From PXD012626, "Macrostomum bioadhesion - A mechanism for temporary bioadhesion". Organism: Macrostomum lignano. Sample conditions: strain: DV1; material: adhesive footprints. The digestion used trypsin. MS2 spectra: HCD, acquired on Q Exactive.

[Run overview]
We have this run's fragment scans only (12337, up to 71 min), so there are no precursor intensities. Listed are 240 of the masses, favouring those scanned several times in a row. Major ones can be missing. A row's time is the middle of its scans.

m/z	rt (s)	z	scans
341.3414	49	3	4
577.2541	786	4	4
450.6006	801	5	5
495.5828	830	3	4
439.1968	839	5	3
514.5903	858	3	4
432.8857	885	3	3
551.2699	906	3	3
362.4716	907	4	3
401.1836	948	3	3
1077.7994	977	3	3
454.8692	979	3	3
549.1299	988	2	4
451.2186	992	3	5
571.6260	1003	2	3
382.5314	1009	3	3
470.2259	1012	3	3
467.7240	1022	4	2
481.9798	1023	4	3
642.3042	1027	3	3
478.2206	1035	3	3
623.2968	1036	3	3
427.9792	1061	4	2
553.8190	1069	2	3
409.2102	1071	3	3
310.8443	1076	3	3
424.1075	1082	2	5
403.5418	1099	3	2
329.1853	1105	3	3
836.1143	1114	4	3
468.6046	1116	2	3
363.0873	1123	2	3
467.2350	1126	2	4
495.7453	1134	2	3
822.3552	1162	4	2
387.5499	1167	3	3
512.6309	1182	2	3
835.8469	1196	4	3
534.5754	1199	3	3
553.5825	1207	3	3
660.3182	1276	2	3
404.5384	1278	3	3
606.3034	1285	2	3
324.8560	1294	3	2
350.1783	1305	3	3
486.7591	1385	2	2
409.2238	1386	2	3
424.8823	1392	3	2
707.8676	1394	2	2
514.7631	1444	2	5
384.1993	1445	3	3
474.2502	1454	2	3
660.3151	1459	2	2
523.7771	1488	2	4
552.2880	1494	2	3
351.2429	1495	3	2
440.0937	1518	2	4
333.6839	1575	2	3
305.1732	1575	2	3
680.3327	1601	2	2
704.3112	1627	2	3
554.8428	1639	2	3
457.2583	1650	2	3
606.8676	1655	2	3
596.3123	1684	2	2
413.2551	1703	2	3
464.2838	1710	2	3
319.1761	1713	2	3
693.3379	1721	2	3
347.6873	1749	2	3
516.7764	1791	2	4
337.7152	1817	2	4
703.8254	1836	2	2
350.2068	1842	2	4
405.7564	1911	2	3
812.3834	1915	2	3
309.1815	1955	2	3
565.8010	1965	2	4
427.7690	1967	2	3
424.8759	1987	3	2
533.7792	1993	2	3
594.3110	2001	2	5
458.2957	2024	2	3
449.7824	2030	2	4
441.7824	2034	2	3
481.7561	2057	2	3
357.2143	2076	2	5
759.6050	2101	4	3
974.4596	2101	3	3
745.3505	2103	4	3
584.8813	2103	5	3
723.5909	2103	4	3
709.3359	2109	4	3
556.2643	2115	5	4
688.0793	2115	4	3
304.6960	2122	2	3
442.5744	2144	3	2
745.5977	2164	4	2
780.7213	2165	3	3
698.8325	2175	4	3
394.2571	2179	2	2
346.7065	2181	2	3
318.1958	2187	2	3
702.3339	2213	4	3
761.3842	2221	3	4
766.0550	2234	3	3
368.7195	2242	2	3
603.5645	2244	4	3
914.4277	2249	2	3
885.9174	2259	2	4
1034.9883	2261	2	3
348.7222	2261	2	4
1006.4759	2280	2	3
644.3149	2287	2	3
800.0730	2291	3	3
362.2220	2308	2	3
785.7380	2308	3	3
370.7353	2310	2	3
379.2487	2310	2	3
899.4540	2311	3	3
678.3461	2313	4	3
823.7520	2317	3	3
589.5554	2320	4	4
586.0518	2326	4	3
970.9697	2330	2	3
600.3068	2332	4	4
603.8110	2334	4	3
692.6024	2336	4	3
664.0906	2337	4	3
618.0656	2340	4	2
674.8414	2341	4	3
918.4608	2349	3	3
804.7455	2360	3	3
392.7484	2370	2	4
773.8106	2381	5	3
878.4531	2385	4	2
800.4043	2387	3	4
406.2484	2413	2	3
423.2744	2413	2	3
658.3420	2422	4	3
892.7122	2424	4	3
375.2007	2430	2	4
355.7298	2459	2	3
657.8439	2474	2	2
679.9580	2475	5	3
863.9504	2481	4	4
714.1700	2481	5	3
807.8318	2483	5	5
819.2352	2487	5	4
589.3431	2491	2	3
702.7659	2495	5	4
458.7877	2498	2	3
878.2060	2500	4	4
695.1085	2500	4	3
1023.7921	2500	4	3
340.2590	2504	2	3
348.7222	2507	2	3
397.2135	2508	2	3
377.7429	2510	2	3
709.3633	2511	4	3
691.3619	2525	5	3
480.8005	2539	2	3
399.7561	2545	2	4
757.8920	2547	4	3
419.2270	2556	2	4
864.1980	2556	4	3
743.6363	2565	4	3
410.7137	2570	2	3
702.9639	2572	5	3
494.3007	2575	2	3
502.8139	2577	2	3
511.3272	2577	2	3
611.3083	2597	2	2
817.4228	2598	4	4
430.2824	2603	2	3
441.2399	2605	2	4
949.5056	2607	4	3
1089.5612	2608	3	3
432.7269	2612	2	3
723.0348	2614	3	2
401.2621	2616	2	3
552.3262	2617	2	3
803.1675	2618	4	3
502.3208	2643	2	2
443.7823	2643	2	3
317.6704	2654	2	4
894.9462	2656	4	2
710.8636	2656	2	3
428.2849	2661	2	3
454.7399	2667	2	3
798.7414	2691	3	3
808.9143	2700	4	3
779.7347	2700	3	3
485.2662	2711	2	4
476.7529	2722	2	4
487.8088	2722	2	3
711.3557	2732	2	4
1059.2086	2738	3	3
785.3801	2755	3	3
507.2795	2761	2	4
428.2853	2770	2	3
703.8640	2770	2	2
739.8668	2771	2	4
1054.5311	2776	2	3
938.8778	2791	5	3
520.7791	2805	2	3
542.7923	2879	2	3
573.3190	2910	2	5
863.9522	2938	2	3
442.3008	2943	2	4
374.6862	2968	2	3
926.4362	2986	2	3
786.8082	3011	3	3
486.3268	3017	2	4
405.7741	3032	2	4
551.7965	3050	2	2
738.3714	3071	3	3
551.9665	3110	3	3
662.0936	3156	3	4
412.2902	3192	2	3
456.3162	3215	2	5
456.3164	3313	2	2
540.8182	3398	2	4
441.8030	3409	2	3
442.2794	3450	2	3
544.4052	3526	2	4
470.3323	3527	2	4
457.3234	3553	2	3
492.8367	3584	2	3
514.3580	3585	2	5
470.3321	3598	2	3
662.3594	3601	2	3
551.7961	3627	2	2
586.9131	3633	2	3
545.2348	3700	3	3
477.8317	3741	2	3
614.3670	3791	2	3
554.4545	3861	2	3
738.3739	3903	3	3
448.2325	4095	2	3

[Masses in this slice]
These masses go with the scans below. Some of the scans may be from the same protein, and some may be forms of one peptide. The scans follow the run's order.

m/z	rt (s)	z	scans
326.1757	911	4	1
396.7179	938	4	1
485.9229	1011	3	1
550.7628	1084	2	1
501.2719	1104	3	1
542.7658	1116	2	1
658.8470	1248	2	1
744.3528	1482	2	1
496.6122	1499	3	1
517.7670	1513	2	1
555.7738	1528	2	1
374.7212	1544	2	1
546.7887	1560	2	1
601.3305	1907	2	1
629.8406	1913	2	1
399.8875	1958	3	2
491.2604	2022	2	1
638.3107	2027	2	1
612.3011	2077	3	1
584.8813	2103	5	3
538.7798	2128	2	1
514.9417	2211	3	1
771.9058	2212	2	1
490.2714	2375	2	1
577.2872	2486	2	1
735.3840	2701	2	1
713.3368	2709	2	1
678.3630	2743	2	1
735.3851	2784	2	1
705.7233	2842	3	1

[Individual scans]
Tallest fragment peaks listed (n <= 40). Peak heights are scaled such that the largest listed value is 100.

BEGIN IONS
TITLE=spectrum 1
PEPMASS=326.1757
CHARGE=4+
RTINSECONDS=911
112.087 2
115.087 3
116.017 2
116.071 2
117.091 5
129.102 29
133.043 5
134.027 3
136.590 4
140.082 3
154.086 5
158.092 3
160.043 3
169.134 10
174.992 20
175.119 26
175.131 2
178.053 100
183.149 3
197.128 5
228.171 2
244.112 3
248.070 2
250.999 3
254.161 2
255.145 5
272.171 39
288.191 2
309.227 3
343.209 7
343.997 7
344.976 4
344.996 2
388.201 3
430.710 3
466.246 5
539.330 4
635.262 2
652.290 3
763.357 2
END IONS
Suggested sequence: KVC[Carbamidomethyl]SC[Carbamidomethyl]KPVAPR
Conf.: 0.99
Alternatives: -
Source protein: VWFA domain-containing protein (BOX15_Mlig028212g1, A0A267GD50)
Ion assignments: y1 at 175.119; y2 at 272.171; y2 2+ at 136.590; y3 at 343.209; y5 at 539.330; b2 at 228.171; b3 at 388.201; b5 at 635.262; b6 at 763.357; b7 2+ at 430.710; y1-NH3 at 158.092; y2-H2O at 254.161; y2-NH3 at 255.145; immonium R-NH3 at 112.087; immonium C(cam) at 133.043

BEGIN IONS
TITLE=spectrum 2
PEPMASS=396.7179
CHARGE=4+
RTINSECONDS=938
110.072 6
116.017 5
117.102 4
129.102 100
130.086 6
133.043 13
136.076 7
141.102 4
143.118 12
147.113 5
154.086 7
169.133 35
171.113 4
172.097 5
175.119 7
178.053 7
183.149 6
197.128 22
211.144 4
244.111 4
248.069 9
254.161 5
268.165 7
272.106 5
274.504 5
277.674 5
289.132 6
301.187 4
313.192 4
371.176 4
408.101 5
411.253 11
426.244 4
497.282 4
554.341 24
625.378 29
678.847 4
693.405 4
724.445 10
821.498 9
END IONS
Compared with scan 1, this peptide measures about 282.17 Da heavier. Shifted by that mass, divided by the ion's charge: scan 1's y2 to 554.341 (y5 here), y2 2+ to 277.674 (y5 2+ here), y3 to 625.378 (y6 here), y5 to 821.498 (y8 here).
Suggested sequence: KVC[Carbamidomethyl]SC[Carbamidomethyl]KPVAPRPGK
Conf.: 0.99
Alternatives: -
Source protein: VWFA domain-containing protein (BOX15_Mlig028212g1, A0A267GD50)
Ion assignments: y1 at 147.113; y3 at 301.187; y5 at 554.341; y5 2+ at 277.674; y6 at 625.378; y6 2+ at 313.192; y7 at 724.445; y8 at 821.498; y8 2+ at 411.253; y8 3+ at 274.504; y12 2+ at 678.847; y1-H2O at 129.102; y1-NH3 at 130.086; b2-NH3 at 211.144; b3-NH3 at 371.176; internal PVA at 268.165; internal C[Carbamidomethyl]SC[Carbamidomethyl] at 408.101; immonium C(cam) at 133.043

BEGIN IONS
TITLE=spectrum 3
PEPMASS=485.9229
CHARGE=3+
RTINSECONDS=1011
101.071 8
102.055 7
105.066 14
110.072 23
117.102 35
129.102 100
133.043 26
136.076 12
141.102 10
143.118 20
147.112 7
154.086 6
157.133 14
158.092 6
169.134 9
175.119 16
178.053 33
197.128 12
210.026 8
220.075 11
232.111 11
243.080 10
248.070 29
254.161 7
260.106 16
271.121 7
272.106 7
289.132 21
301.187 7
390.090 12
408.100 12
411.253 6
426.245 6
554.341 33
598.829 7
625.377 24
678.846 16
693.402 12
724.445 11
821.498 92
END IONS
Relative to scan 2, this peptide measures about 128.10 Da lighter. Shared peaks include that scan's y1, y3, y5, y6, y7, y8, y8 2+ and y12 2+.
Suggested sequence: VC[Carbamidomethyl]SC[Carbamidomethyl]KPVAPRPGK
Conf.: 0.99
Alternatives: -
Source protein: VWFA domain-containing protein (BOX15_Mlig028212g1, A0A267GD50)
Ion assignments: y1 at 147.112; y3 at 301.187; y5 at 554.341; y6 at 625.377; y7 at 724.445; y8 at 821.498; y8 2+ at 411.253; y11 2+ at 598.829; y12 2+ at 678.846; b2 at 260.106; y1-H2O at 129.102; a2 at 232.111; internal C[Carbamidomethyl]SC[Carbamidomethyl]-H2O at 390.090; internal C[Carbamidomethyl]SC[Carbamidomethyl] at 408.100; immonium C(cam) at 133.043

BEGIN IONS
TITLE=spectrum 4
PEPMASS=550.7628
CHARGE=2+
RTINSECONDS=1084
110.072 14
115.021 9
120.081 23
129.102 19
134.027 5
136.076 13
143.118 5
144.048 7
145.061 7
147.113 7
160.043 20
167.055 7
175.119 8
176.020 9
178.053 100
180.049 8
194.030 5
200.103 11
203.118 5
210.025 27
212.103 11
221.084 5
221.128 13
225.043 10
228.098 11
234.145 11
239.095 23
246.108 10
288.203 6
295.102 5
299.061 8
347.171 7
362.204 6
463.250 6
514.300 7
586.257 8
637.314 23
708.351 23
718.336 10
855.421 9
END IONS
Suggested sequence: SGTFASSTGASK
Conf.: 0.99
Alternatives: -
Source protein: Tyrosine-protein kinase ephrin type A/B receptor-like domain-containing protein (BOX15_Mlig000890g4, A0A267FZ56)
Ion assignments: y1 at 147.113; y2 at 234.145; y4 at 362.204; y5 at 463.250; y7 at 637.314; y8 at 708.351; y9 at 855.421; b2 at 145.061; b3 at 246.108; y1-H2O at 129.102; b3-H2O at 228.098; immonium F at 120.081

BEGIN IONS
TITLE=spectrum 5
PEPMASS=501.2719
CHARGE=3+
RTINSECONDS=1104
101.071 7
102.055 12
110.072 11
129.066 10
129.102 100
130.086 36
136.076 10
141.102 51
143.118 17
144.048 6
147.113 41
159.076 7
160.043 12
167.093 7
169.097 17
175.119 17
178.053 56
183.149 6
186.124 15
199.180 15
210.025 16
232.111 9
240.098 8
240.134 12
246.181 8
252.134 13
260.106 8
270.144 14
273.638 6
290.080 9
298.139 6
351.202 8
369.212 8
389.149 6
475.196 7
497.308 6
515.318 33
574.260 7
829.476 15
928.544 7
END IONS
Suggested sequence: [Carbamidomethyl]-KEC[Carbamidomethyl]VVGEKPATVK
Conf.: 0.60
Alternatives: K[Carbamidomethyl]EC[Carbamidomethyl]VVGEKPATVK (prob. 0.10)
Too few site-determining ions to place the modification firmly.
Source protein: 40S ribosomal protein S15 (BOX15_Mlig001018g10, A0A267ENC9), if the peptide is right
Ion assignments for the first candidate: y1 at 147.113; y2 at 246.181; y5 at 515.318; y8 at 829.476; y9 at 928.544; b1 at 186.124; b3 at 475.196; b4 at 574.260; y1-H2O at 129.102; y1-NH3 at 130.086; y5-H2O at 497.308; b2-NH3 at 298.139; internal PAT-H2O at 252.134; internal PAT at 270.144; internal PATV at 369.212; internal EC[Carbamidomethyl]V at 389.149; immonium E at 102.055

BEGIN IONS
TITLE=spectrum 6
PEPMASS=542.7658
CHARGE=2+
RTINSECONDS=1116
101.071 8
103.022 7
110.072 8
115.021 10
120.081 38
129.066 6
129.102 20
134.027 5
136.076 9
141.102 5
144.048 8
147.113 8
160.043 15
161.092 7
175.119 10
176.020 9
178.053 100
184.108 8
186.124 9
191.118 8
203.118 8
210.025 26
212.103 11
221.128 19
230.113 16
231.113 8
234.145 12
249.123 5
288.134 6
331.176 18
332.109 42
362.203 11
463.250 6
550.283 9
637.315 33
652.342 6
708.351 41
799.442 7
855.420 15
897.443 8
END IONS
Suggested sequence: AGTFASSTGASK
Conf.: 0.99
Alternatives: -
Source protein: Tyrosine-protein kinase ephrin type A/B receptor-like domain-containing protein (BOX15_Mlig000890g4, A0A267FZ56)
Ion assignments: y1 at 147.113; y2 at 234.145; y4 at 362.203; y5 at 463.250; y6 at 550.283; y7 at 637.315; y8 at 708.351; y9 at 855.420; b2 at 129.066; b3 at 230.113; y1-H2O at 129.102; b3-H2O at 212.103; a2 at 101.071; immonium F at 120.081

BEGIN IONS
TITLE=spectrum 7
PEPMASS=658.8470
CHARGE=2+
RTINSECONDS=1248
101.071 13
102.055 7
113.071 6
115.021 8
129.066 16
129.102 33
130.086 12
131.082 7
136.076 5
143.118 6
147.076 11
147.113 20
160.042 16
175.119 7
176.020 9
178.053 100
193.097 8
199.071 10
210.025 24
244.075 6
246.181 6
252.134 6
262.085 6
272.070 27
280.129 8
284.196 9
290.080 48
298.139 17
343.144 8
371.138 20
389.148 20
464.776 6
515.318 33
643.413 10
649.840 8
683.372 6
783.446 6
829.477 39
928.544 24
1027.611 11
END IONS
Suggested sequence: EC[Carbamidomethyl]VVGEKPATVK
Conf.: 0.99
Alternatives: -
Source protein: 40S ribosomal protein S15 (BOX15_Mlig001018g10, A0A267ENC9)
Ion assignments: y1 at 147.113; y2 at 246.181; y5 at 515.318; y6 at 643.413; y8 at 829.477; y9 at 928.544; y9 2+ at 464.776; y10 at 1027.611; b2 at 290.080; b3 at 389.148; y1-H2O at 129.102; y1-NH3 at 130.086; b2-H2O at 272.070; b3-H2O at 371.138; a1 at 102.055; a2 at 262.085; precursor-H2O 2+ at 649.840

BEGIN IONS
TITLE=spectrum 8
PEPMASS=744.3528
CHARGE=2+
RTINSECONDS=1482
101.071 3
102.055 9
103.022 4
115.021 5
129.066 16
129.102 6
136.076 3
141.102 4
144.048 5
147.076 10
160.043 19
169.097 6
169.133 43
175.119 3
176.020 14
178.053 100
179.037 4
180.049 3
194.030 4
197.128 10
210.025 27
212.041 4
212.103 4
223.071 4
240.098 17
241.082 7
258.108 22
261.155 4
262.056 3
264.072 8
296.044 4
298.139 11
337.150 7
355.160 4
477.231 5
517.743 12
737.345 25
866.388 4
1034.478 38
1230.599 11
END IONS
Suggested sequence: EQPVPAEPYSENK
Conf.: 0.99
Alternatives: -
Source protein: a variant or close relative of 40S ribosomal protein S3 (BOX15_Mlig030908g4, A0A267H1J2)
Ion assignments: y2 at 261.155; y4 at 477.231; y6 at 737.345; y7 at 866.388; y9 at 1034.478; y9 2+ at 517.743; y11 at 1230.599; b2 at 258.108; b3 at 355.160; y1-H2O at 129.102; b2-H2O at 240.098; b2-NH3 at 241.082; b3-H2O at 337.150; a1 at 102.055; internal PAE at 298.139; immonium Q at 101.071; immonium Y at 136.076

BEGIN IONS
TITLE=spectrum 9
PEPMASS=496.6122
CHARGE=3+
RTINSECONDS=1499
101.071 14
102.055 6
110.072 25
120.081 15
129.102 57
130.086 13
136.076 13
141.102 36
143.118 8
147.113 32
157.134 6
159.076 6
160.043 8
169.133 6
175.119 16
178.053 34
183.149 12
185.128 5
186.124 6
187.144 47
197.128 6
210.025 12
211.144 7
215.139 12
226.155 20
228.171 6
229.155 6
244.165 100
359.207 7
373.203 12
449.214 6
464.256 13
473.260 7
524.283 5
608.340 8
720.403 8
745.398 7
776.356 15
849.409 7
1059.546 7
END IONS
Suggested sequence: [Carbamidomethyl]-KPLPDHVTIADPK
Conf.: 0.55
Alternatives: K[Carbamidomethyl]PLPDHVTIADPK (prob. 0.15)
Too few site-determining ions to place the modification firmly.
Source protein: 40S ribosomal protein S3 (BOX15_Mlig030908g4, A0A267H1J2), if the peptide is right
Ion assignments for the first candidate: y1 at 147.113; y2 at 244.165; b1 at 186.124; b5 at 608.340; b6 at 745.398; b6 2+ at 373.203; b8 2+ at 473.260; y1-H2O at 129.102; y1-NH3 at 130.086; y2-H2O at 226.155; b8-H2O 2+ at 464.256; internal PDHV at 449.214; immonium H at 110.072

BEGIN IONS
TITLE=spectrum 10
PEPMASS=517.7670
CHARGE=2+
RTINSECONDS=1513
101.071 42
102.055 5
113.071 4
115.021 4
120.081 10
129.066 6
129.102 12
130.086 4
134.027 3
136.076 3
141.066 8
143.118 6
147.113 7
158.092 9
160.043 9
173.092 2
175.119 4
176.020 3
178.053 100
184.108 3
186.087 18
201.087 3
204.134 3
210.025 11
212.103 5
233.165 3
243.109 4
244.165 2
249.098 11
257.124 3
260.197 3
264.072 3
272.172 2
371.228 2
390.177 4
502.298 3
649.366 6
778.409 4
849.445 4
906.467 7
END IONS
Suggested sequence: QQFENQLK
Conf.: 0.85
Alternatives: -
Source protein: TGc domain-containing protein (A0A1I8IG56)
Ion assignments: y1 at 147.113; y2 at 260.197; y4 at 502.298; y6 at 778.409; y7 at 906.467; b2 at 257.124; y1-H2O at 129.102; y1-NH3 at 130.086; y3-NH3 at 371.228; a1 at 101.071; immonium E at 102.055; immonium F at 120.081

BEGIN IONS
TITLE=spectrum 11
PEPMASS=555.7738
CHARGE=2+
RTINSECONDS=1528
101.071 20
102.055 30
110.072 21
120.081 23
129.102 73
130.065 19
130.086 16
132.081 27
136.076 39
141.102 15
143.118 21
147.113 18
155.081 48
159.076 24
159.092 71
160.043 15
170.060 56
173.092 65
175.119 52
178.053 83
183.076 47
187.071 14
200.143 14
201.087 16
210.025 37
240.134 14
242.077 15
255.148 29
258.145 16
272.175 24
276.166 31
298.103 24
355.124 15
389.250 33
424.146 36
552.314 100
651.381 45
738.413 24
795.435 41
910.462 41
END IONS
Suggested sequence: EADGSVYITR
Conf.: 0.99
Alternatives: -
Source protein: VWFA domain-containing protein (BOX15_Mlig028212g1, A0A267GD50)
Ion assignments: y1 at 175.119; y2 at 276.166; y3 at 389.250; y4 at 552.314; y5 at 651.381; y6 at 738.413; y7 at 795.435; y8 at 910.462; b2 at 201.087; b2-H2O at 183.076; b3-H2O at 298.103; b4-H2O at 355.124; a1 at 102.055; a2 at 173.092; internal AD-CO at 159.076; internal AD at 187.071; immonium Y at 136.076

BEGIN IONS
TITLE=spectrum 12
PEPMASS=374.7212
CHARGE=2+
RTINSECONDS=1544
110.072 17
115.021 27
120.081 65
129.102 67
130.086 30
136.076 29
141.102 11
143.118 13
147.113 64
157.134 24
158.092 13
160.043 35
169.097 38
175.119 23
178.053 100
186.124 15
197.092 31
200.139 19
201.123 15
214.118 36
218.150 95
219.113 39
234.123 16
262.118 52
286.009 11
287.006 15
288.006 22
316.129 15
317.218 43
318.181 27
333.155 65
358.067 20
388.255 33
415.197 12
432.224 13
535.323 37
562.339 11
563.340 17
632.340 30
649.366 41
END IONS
Suggested sequence: VNFAVAK
Conf.: 0.99
Alternatives: -
Source protein: Profilin (BOX15_Mlig019672g1, A0A267EYG3)
Ion assignments: y1 at 147.113; y2 at 218.150; y3 at 317.218; y4 at 388.255; y5 at 535.323; y6 at 649.366; b2 at 214.118; b4 at 432.224; y1-H2O at 129.102; y1-NH3 at 130.086; y2-H2O at 200.139; y2-NH3 at 201.123; y6-NH3 at 632.340; b2-NH3 at 197.092; b4-NH3 at 415.197; a2 at 186.124; internal FA at 219.113; internal NF-CO at 234.123; internal NF at 262.118; internal FAV at 318.181; internal NFA at 333.155; immonium F at 120.081

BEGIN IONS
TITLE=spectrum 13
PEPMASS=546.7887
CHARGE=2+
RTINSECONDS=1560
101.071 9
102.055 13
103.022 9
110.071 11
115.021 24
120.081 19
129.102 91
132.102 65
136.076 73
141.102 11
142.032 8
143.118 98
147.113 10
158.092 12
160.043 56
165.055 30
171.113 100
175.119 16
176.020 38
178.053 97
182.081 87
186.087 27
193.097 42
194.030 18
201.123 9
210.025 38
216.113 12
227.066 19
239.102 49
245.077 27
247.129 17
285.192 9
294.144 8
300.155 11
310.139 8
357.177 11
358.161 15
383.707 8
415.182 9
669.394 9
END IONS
Suggested sequence: [Carbamidomethyl]-VKEALANAGY
Conf.: 0.65
Alternatives: VK[Carbamidomethyl]EALANAGY (prob. 0.05)
Too few site-determining ions to place the modification firmly.
Source protein: Profilin (BOX15_Mlig019672g1, A0A267EYG3), if the peptide is right
Ion assignments for the first candidate: y1 at 182.081; y2 at 239.102; y3 at 310.139; b2 at 285.192; b6 at 669.394; b7-NH3 2+ at 383.707; a1 at 129.102; immonium E at 102.055; immonium Y at 136.076

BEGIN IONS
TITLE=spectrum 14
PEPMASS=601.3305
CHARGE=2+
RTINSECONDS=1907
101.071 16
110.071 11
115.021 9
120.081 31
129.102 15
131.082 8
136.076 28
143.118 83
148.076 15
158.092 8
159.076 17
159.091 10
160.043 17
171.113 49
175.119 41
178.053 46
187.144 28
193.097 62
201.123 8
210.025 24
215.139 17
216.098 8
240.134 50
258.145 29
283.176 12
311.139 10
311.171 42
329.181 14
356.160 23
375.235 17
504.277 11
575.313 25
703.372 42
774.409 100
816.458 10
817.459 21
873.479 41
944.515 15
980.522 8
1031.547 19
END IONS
Suggested sequence: GLSAVAQAESLR
Conf.: 0.99
Alternatives: -
Source protein: 40S ribosomal protein S3 (BOX15_Mlig030908g4, A0A267H1J2)
Ion assignments: y1 at 175.119; y3 at 375.235; y4 at 504.277; y5 at 575.313; y6 at 703.372; y7 at 774.409; y8 at 873.479; y9 at 944.515; y10 at 1031.547; b2 at 171.113; b3 at 258.145; b4 at 329.181; y1-NH3 at 158.092; b3-H2O at 240.134; b4-H2O at 311.171; a2 at 143.118; internal SA-CO at 131.082; internal SA at 159.076; internal LS at 201.123; immonium Q at 101.071

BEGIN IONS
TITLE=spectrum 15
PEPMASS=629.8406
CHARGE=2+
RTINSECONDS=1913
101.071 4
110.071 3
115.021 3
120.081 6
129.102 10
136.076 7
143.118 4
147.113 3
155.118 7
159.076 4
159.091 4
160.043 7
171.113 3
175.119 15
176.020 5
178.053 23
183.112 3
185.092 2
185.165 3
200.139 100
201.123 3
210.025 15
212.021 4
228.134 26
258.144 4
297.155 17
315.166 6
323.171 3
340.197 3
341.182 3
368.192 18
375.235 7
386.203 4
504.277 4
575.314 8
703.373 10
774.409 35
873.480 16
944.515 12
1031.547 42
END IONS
Compared with scan 14, the neutral mass is about 57.02 Da heavier. Shared peaks include that scan's y3, y4, y5, y6, y7, y8, y9 and y10. Shifted by that mass: scan 14's b2 to 228.134, b3 to 315.166, b4 to 386.203.
Suggested sequence: [Carbamidomethyl]-GLSAVAQAESLR
Conf.: 0.65
Alternatives: -
Source protein: 40S ribosomal protein S3 (BOX15_Mlig030908g4, A0A267H1J2), if the peptide is right
Ion assignments: y1 at 175.119; y3 at 375.235; y4 at 504.277; y5 at 575.314; y6 at 703.373; y7 at 774.409; y8 at 873.480; y9 at 944.515; y10 at 1031.547; b2 at 228.134; b3 at 315.166; b4 at 386.203; b3-H2O at 297.155; b4-H2O at 368.192; a2 at 200.139; internal AV-CO at 143.118; internal SA at 159.076; internal AV at 171.113; internal LS-H2O at 183.112; internal LS at 201.123; internal SAV at 258.144; immonium Q at 101.071

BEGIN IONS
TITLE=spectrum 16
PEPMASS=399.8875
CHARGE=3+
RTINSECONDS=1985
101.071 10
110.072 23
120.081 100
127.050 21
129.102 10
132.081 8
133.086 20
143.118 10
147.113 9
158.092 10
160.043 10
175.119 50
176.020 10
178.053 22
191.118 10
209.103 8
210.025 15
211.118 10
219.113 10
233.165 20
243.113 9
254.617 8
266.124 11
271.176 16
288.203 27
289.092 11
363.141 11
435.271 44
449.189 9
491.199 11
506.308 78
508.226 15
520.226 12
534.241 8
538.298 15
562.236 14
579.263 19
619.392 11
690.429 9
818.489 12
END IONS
Suggested sequence: [Carbamidomethyl]-NAHQALAFLR
Conf.: 0.60
Alternatives: NAH[Carbamidomethyl]QALAFLR (prob. 0.10)
Too few site-determining ions to place the modification firmly.
Source protein: VWFA domain-containing protein (BOX15_Mlig028212g1, A0A267GD50), if the peptide is right
Ion assignments for the first candidate: y1 at 175.119; y2 at 288.203; y3 at 435.271; y4 at 506.308; y5 at 619.392; y6 at 690.429; y7 at 818.489; b4 at 508.226; b4 2+ at 254.617; b5 at 579.263; y1-NH3 at 158.092; y2-NH3 at 271.176; b3-NH3 at 363.141; b4-NH3 at 491.199; b5-NH3 at 562.236; internal AF-CO at 191.118; internal AH at 209.103; internal AF at 219.113; internal HQ at 266.124; immonium Q at 101.071; immonium H at 110.072; immonium F at 120.081

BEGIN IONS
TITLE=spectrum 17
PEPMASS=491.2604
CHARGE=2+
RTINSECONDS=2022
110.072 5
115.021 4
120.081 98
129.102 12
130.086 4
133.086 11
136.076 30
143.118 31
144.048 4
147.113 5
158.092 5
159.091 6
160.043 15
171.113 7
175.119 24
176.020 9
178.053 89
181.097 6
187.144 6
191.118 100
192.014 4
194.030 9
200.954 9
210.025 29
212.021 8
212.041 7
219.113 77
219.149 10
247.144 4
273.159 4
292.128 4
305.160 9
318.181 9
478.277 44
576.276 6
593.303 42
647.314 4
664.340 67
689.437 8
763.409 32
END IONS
Suggested sequence: AFVAN[Deamidated]GVFR
Conf.: 0.99
Alternatives: -
Source protein: 40S ribosomal protein S3 (BOX15_Mlig030908g4, A0A267H1J2)
Ion assignments: y1 at 175.119; y4 at 478.277; y5 at 593.303; y6 at 664.340; y7 at 763.409; b2 at 219.113; b3 at 318.181; y1-NH3 at 158.092; y2-NH3 at 305.160; y5-NH3 at 576.276; y6-NH3 at 647.314; a2 at 191.118; internal VA-CO at 143.118; internal VA at 171.113; internal FV-CO at 219.149; internal FV at 247.144; immonium F at 120.081

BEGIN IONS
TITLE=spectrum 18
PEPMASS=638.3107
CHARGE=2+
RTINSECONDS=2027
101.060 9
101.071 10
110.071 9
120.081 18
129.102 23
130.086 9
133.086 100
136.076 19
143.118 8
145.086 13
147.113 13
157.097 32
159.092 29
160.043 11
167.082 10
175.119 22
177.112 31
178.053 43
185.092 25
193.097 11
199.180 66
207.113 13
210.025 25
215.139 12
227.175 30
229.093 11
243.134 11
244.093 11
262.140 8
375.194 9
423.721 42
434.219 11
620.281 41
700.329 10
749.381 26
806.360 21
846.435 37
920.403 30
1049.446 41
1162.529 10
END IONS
Suggested sequence: ILENWGEVC[Carbamidomethyl]R
Conf.: 0.99
Alternatives: -
Source protein: Mesencephalic astrocyte-derived neurotrophic factor homolog (A0A1I8HMC0)
Ion assignments: y1 at 175.119; y3 at 434.219; y5 at 620.281; y6 at 806.360; y7 at 920.403; y8 at 1049.446; y9 at 1162.529; b2 at 227.175; a2 at 199.180; immonium W at 159.092

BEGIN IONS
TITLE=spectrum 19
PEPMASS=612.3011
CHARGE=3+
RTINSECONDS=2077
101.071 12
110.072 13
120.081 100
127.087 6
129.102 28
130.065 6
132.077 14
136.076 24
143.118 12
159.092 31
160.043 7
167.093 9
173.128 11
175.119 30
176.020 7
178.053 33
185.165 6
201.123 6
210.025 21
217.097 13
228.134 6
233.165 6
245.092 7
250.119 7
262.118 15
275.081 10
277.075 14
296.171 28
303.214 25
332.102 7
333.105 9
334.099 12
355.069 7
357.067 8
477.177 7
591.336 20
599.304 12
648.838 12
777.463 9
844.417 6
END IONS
Suggested sequence: FNNYVLGTYGDPYRR
Conf.: 0.90
Alternatives: -
Source protein: VWFA domain-containing protein (BOX15_Mlig028212g1, A0A267GD50)
Ion assignments: y1 at 175.119; y4 at 591.336; y4 2+ at 296.171; y10 2+ at 599.304; y11 2+ at 648.838; y14 2+ at 844.417; b2 at 262.118; b2-NH3 at 245.092; immonium F at 120.081; immonium Y at 136.076

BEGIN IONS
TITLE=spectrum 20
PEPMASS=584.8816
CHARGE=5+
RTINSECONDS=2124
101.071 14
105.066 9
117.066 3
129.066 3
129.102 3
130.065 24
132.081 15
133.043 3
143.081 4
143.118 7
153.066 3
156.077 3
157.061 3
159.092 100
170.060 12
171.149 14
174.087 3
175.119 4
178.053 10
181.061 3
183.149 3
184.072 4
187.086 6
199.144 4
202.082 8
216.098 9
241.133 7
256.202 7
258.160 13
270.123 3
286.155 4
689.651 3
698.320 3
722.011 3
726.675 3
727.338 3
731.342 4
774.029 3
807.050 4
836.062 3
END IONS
Suggested sequence: unidentified

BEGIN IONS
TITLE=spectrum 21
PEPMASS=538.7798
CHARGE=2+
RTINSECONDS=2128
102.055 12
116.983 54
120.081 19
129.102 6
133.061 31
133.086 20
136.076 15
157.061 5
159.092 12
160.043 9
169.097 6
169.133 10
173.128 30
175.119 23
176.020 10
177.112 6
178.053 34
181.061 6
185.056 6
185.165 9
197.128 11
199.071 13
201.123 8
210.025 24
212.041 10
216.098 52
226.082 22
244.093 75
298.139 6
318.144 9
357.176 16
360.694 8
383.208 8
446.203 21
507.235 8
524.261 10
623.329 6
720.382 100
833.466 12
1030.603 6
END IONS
Suggested sequence: NEIPVWYR
Conf.: 0.99
Alternatives: -
Source protein: Translocator protein (A0A1I8H1J2)
Ion assignments: y1 at 175.119; y3 at 524.261; y4 at 623.329; y5 at 720.382; y5 2+ at 360.694; y6 at 833.466; b2 at 244.093; b3 at 357.176; y3-NH3 at 507.235; b2-H2O at 226.082; a2 at 216.098; internal PV-CO at 169.133; internal PV at 197.128; internal PVW at 383.208; immonium E at 102.055; immonium Y at 136.076; immonium W at 159.092

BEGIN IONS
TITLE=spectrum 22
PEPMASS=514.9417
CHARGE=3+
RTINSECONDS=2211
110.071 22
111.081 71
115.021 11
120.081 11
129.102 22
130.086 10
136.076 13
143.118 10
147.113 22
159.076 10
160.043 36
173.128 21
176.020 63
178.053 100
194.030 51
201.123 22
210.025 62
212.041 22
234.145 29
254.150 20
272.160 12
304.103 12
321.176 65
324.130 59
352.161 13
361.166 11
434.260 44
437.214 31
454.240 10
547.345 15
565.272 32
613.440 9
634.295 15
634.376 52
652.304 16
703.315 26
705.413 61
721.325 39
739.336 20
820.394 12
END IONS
Suggested sequence: DAHLQSSVASLLSSK
Conf.: 0.99
Alternatives: -
Source protein: VWFA domain-containing protein (BOX15_Mlig028212g1, A0A267GD50)
Ion assignments: y1 at 147.113; y2 at 234.145; y3 at 321.176; y4 at 434.260; y5 at 547.345; y6 at 634.376; y7 at 705.413; b3 at 324.130; b4 at 437.214; b5 at 565.272; b6 at 652.304; b7 at 739.336; y1-H2O at 129.102; y1-NH3 at 130.086; b6-H2O at 634.295; b7-H2O at 721.325; b7-H2O 2+ at 361.166; b8-H2O at 820.394; a2 at 159.076; internal SL-CO at 173.128; internal SL at 201.123; internal ASL-H2O at 254.150; internal ASL at 272.160; immonium H at 110.071

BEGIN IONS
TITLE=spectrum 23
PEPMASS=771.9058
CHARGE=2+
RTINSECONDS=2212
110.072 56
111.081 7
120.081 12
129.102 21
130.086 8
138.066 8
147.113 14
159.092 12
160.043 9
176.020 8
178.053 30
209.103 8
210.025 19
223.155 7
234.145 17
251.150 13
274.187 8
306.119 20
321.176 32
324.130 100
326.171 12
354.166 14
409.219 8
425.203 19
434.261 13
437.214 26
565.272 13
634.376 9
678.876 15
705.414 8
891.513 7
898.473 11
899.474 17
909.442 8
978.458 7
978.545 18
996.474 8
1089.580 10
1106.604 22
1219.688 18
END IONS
Same neutral mass as scan 22, in a different charge state and at about the same time. Recurring here: that scan's b4, b5, y1, y2, y3, y4, y6 and y7.
Suggested sequence: DAHLQSSVASLLSSK
Conf.: 0.99
Alternatives: -
Source protein: VWFA domain-containing protein (BOX15_Mlig028212g1, A0A267GD50)
Ion assignments: y1 at 147.113; y2 at 234.145; y3 at 321.176; y4 at 434.261; y6 at 634.376; y7 at 705.414; y9 at 891.513; y10 at 978.545; y11 at 1106.604; y12 at 1219.688; y13 2+ at 678.876; b3 at 324.130; b4 at 437.214; b5 at 565.272; b9 at 909.442; b10 at 996.474; y1-H2O at 129.102; y1-NH3 at 130.086; y11-NH3 at 1089.580; b3-H2O at 306.119; b10-H2O at 978.458; a4 at 409.219; internal AH at 209.103; internal HL-CO at 223.155; internal HL at 251.150; immonium H at 110.072

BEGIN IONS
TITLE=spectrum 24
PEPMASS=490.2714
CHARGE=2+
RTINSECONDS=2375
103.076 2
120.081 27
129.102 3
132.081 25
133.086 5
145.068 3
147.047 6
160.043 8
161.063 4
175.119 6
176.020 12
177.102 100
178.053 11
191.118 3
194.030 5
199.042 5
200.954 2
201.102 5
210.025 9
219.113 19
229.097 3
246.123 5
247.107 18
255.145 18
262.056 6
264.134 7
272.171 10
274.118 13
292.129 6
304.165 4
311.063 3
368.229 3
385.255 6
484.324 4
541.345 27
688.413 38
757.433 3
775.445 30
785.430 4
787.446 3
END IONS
Suggested sequence: [Carbamidomethyl]-FSFGVLPR
Conf.: 0.90
Alternatives: -
Source protein: VWFA domain-containing protein (BOX15_Mlig028212g1, A0A267GD50)
Ion assignments: y1 at 175.119; y2 at 272.171; y3 at 385.255; y4 at 484.324; y5 at 541.345; y6 at 688.413; y7 at 775.445; b2 at 292.129; y2-NH3 at 255.145; y3-NH3 at 368.229; y7-H2O at 757.433; b2-H2O at 274.118; a1 at 177.102; a2 at 264.134; internal FGV at 304.165; immonium F at 120.081

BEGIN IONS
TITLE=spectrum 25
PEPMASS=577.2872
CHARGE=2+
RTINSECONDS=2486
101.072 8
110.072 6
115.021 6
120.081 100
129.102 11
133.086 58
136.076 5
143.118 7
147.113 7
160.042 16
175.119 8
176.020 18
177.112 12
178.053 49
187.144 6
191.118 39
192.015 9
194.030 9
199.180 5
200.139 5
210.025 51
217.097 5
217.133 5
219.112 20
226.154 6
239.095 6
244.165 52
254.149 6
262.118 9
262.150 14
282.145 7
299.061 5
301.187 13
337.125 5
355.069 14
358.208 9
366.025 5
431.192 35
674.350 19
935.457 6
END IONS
Suggested sequence: AFFNPFADPK
Conf.: 0.90
Alternatives: -
Source protein: Stress-induced-phosphoprotein 1 (A0A1I8GH11)
Ion assignments: y1 at 147.113; y2 at 244.165; y6 at 674.350; y8 at 935.457; b2 at 219.112; y1-H2O at 129.102; y2-H2O at 226.154; a2 at 191.118; internal PFAD at 431.192; immonium F at 120.081

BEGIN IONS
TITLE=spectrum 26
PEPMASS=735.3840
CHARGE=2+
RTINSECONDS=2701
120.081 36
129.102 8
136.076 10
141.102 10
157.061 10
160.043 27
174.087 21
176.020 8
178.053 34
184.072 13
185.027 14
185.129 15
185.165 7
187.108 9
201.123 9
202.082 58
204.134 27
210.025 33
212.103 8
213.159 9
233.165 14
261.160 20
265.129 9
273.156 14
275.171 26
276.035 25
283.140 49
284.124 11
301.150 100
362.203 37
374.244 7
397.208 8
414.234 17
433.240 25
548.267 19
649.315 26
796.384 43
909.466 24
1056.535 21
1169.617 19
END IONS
Suggested sequence: none found

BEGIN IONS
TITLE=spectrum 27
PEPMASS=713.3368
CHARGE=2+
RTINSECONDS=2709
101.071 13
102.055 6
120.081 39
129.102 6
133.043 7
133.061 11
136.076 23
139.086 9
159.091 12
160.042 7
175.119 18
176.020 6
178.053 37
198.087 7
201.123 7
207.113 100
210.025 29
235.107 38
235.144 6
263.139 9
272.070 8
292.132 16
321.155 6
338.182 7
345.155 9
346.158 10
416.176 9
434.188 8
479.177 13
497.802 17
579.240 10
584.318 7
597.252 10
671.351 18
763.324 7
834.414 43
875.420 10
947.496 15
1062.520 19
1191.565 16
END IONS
Suggested sequence: SFEDIYSFVYR
Conf.: 0.99
Alternatives: -
Source protein: Dyp-type peroxidase C-terminal domain-containing protein (BOX15_Mlig007230g1, A0A267FRU4)
Ion assignments: y1 at 175.119; y2 at 338.182; y4 at 584.318; y5 at 671.351; y6 at 834.414; y7 at 947.496; y8 at 1062.520; y9 at 1191.565; b2 at 235.107; b4 at 479.177; y2-NH3 at 321.155; a2 at 207.113; internal VY-CO at 235.144; internal VY at 263.139; immonium E at 102.055; immonium F at 120.081; immonium Y at 136.076

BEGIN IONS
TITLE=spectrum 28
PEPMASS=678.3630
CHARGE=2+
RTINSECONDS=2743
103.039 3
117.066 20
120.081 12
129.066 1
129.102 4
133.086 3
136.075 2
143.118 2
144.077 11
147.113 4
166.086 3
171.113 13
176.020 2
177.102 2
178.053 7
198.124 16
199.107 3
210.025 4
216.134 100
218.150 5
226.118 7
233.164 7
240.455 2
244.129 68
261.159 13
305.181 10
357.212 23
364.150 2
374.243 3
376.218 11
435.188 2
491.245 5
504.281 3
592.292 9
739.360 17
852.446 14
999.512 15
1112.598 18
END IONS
Suggested sequence: [Carbamidomethyl]-SVLFLFTDASAK
Conf.: 0.70
Alternatives: -
Source protein: VWFA domain-containing protein (BOX15_Mlig028212g1, A0A267GD50), if the peptide is right
Ion assignments: y1 at 147.113; y2 at 218.150; y3 at 305.181; y4 at 376.218; y5 at 491.245; y6 at 592.292; y7 at 739.360; y8 at 852.446; y9 at 999.512; y10 at 1112.598; b2 at 244.129; b3 at 357.212; b4 at 504.281; y1-H2O at 129.102; b2-H2O at 226.118; a1 at 117.066; a2 at 216.134; internal LF-CO at 233.164; internal LF at 261.159; internal FTD at 364.150; internal LFL at 374.243; internal FTDA at 435.188; immonium F at 120.081

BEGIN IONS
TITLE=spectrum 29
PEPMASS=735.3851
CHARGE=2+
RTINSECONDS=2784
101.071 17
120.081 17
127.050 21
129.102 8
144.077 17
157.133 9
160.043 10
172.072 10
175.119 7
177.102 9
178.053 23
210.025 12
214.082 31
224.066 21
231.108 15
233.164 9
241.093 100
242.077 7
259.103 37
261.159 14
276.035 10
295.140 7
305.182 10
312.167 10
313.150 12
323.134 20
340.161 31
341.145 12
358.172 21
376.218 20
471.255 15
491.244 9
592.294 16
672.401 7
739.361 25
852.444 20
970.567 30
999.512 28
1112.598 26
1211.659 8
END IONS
Suggested sequence: [Carbamidomethyl]-NSVLFLFTDASAK
Conf.: 0.90
Alternatives: -
Source protein: VWFA domain-containing protein (BOX15_Mlig028212g1, A0A267GD50)
Ion assignments: y3 at 305.182; y4 at 376.218; y5 at 491.244; y6 at 592.294; y7 at 739.361; y8 at 852.444; y9 at 999.512; y10 at 1112.598; y11 at 1211.659; b1 at 172.072; b2 at 259.103; b3 at 358.172; b4 at 471.255; y1-H2O at 129.102; b2-H2O at 241.093; b2-NH3 at 242.077; b3-H2O at 340.161; b3-NH3 at 341.145; a1 at 144.077; a2 at 231.108; internal LF-CO at 233.164; internal LF at 261.159; immonium F at 120.081

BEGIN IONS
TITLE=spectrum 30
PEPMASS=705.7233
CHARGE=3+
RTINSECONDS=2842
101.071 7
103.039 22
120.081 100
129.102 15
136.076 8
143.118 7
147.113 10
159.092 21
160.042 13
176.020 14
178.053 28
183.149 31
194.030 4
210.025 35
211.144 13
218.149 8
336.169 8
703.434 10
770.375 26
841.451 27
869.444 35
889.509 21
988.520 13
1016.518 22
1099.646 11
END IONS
Suggested sequence: [Carbamidomethyl]-VRDEVGGVFPLWTTGLLAK
Conf.: 0.30
Alternatives: -
Source protein: Uncharacterized protein (BOX15_Mlig004121g1, A0A267FPC2), if the peptide is right
Ion assignments: y1 at 147.113; y2 at 218.149; y7 at 703.434; y8 at 889.509; y10 at 1099.646; b7 at 770.375; b8 at 869.444; b9 at 1016.518; a1 at 129.102; a8 at 841.451; a9 at 988.520; internal PL-CO at 183.149; internal PL at 211.144; immonium F at 120.081; immonium W at 159.092

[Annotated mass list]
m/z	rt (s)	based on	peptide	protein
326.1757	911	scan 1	KVC[Carbamidomethyl]SC[Carbamidomethyl]KPVAPR	VWFA domain-containing protein (A0A267GD50)
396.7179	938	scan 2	KVC[Carbamidomethyl]SC[Carbamidomethyl]KPVAPRPGK	VWFA domain-containing protein (A0A267GD50)
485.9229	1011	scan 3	VC[Carbamidomethyl]SC[Carbamidomethyl]KPVAPRPGK	VWFA domain-containing protein (A0A267GD50)
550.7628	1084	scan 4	SGTFASSTGASK	Tyrosine-protein kinase ephrin type A/B receptor-like domain-containing protein (A0A267FZ56)
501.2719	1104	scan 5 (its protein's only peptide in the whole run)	[Carbamidomethyl]-KEC[Carbamidomethyl]VVGEKPATVK (uncertain)	40S ribosomal protein S15 (A0A267ENC9), if the peptide is right (rests on one peptide)
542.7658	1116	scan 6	AGTFASSTGASK	Tyrosine-protein kinase ephrin type A/B receptor-like domain-containing protein (A0A267FZ56)
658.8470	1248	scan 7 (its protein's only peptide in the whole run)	EC[Carbamidomethyl]VVGEKPATVK	40S ribosomal protein S15 (A0A267ENC9) (rests on one peptide)
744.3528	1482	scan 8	EQPVPAEPYSENK	a variant or close relative of 40S ribosomal protein S3 (A0A267H1J2)
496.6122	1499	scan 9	[Carbamidomethyl]-KPLPDHVTIADPK (uncertain)	40S ribosomal protein S3 (A0A267H1J2), if the peptide is right
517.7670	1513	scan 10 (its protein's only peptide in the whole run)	QQFENQLK	TGc domain-containing protein (A0A1I8IG56) (rests on one peptide)
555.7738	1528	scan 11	EADGSVYITR	VWFA domain-containing protein (A0A267GD50)
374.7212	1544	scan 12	VNFAVAK	Profilin (A0A267EYG3)
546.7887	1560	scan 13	[Carbamidomethyl]-VKEALANAGY (uncertain)	Profilin (A0A267EYG3), if the peptide is right
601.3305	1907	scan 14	GLSAVAQAESLR	40S ribosomal protein S3 (A0A267H1J2)
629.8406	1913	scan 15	[Carbamidomethyl]-GLSAVAQAESLR (uncertain)	40S ribosomal protein S3 (A0A267H1J2), if the peptide is right
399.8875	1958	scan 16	[Carbamidomethyl]-NAHQALAFLR (uncertain)	VWFA domain-containing protein (A0A267GD50), if the peptide is right
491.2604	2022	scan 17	AFVAN[Deamidated]GVFR	40S ribosomal protein S3 (A0A267H1J2)
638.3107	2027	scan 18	ILENWGEVC[Carbamidomethyl]R	Mesencephalic astrocyte-derived neurotrophic factor homolog (A0A1I8HMC0)
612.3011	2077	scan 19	FNNYVLGTYGDPYRR	VWFA domain-containing protein (A0A267GD50)
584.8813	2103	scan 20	unlabelled	-
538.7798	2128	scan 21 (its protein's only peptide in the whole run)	NEIPVWYR	Translocator protein (A0A1I8H1J2) (rests on one peptide)
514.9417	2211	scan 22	DAHLQSSVASLLSSK	VWFA domain-containing protein (A0A267GD50)
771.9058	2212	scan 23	DAHLQSSVASLLSSK	VWFA domain-containing protein (A0A267GD50)
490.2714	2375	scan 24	[Carbamidomethyl]-FSFGVLPR	VWFA domain-containing protein (A0A267GD50)
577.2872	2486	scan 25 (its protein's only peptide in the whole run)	AFFNPFADPK	Stress-induced-phosphoprotein 1 (A0A1I8GH11) (rests on one peptide)
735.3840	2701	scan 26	unlabelled	-
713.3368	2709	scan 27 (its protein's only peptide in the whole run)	SFEDIYSFVYR	Dyp-type peroxidase C-terminal domain-containing protein (A0A267FRU4) (rests on one peptide)
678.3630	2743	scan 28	[Carbamidomethyl]-SVLFLFTDASAK (uncertain)	VWFA domain-containing protein (A0A267GD50), if the peptide is right
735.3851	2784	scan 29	[Carbamidomethyl]-NSVLFLFTDASAK	VWFA domain-containing protein (A0A267GD50)
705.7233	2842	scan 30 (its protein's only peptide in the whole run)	[Carbamidomethyl]-VRDEVGGVFPLWTTGLLAK (only a guess)	Uncharacterized protein (A0A267FPC2), if the peptide is right (rests on one peptide)

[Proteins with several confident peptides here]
- Scans 1, 2, 3, 11, 19, 22, 23, 24 and 29: 8 peptides of VWFA domain-containing protein (BOX15_Mlig028212g1, A0A267GD50). These scans cover residues 39-51, 144-171, 281-294, 468-475, 593-607 and 1670-1679 of its 1691 residues. Scans 16 and 28 may belong here too.
- Scans 4 and 6: 2 peptides of Tyrosine-protein kinase ephrin type A/B receptor-like domain-containing protein (BOX15_Mlig000890g4, A0A267FZ56). These scans cover residues 323-334 and 422-433 of its 1007 residues.
- Scans 8, 14 and 17: 3 peptides of 40S ribosomal protein S3 (BOX15_Mlig030908g4, A0A267H1J2) or of its close relatives. Scans 9 and 15 may belong here too.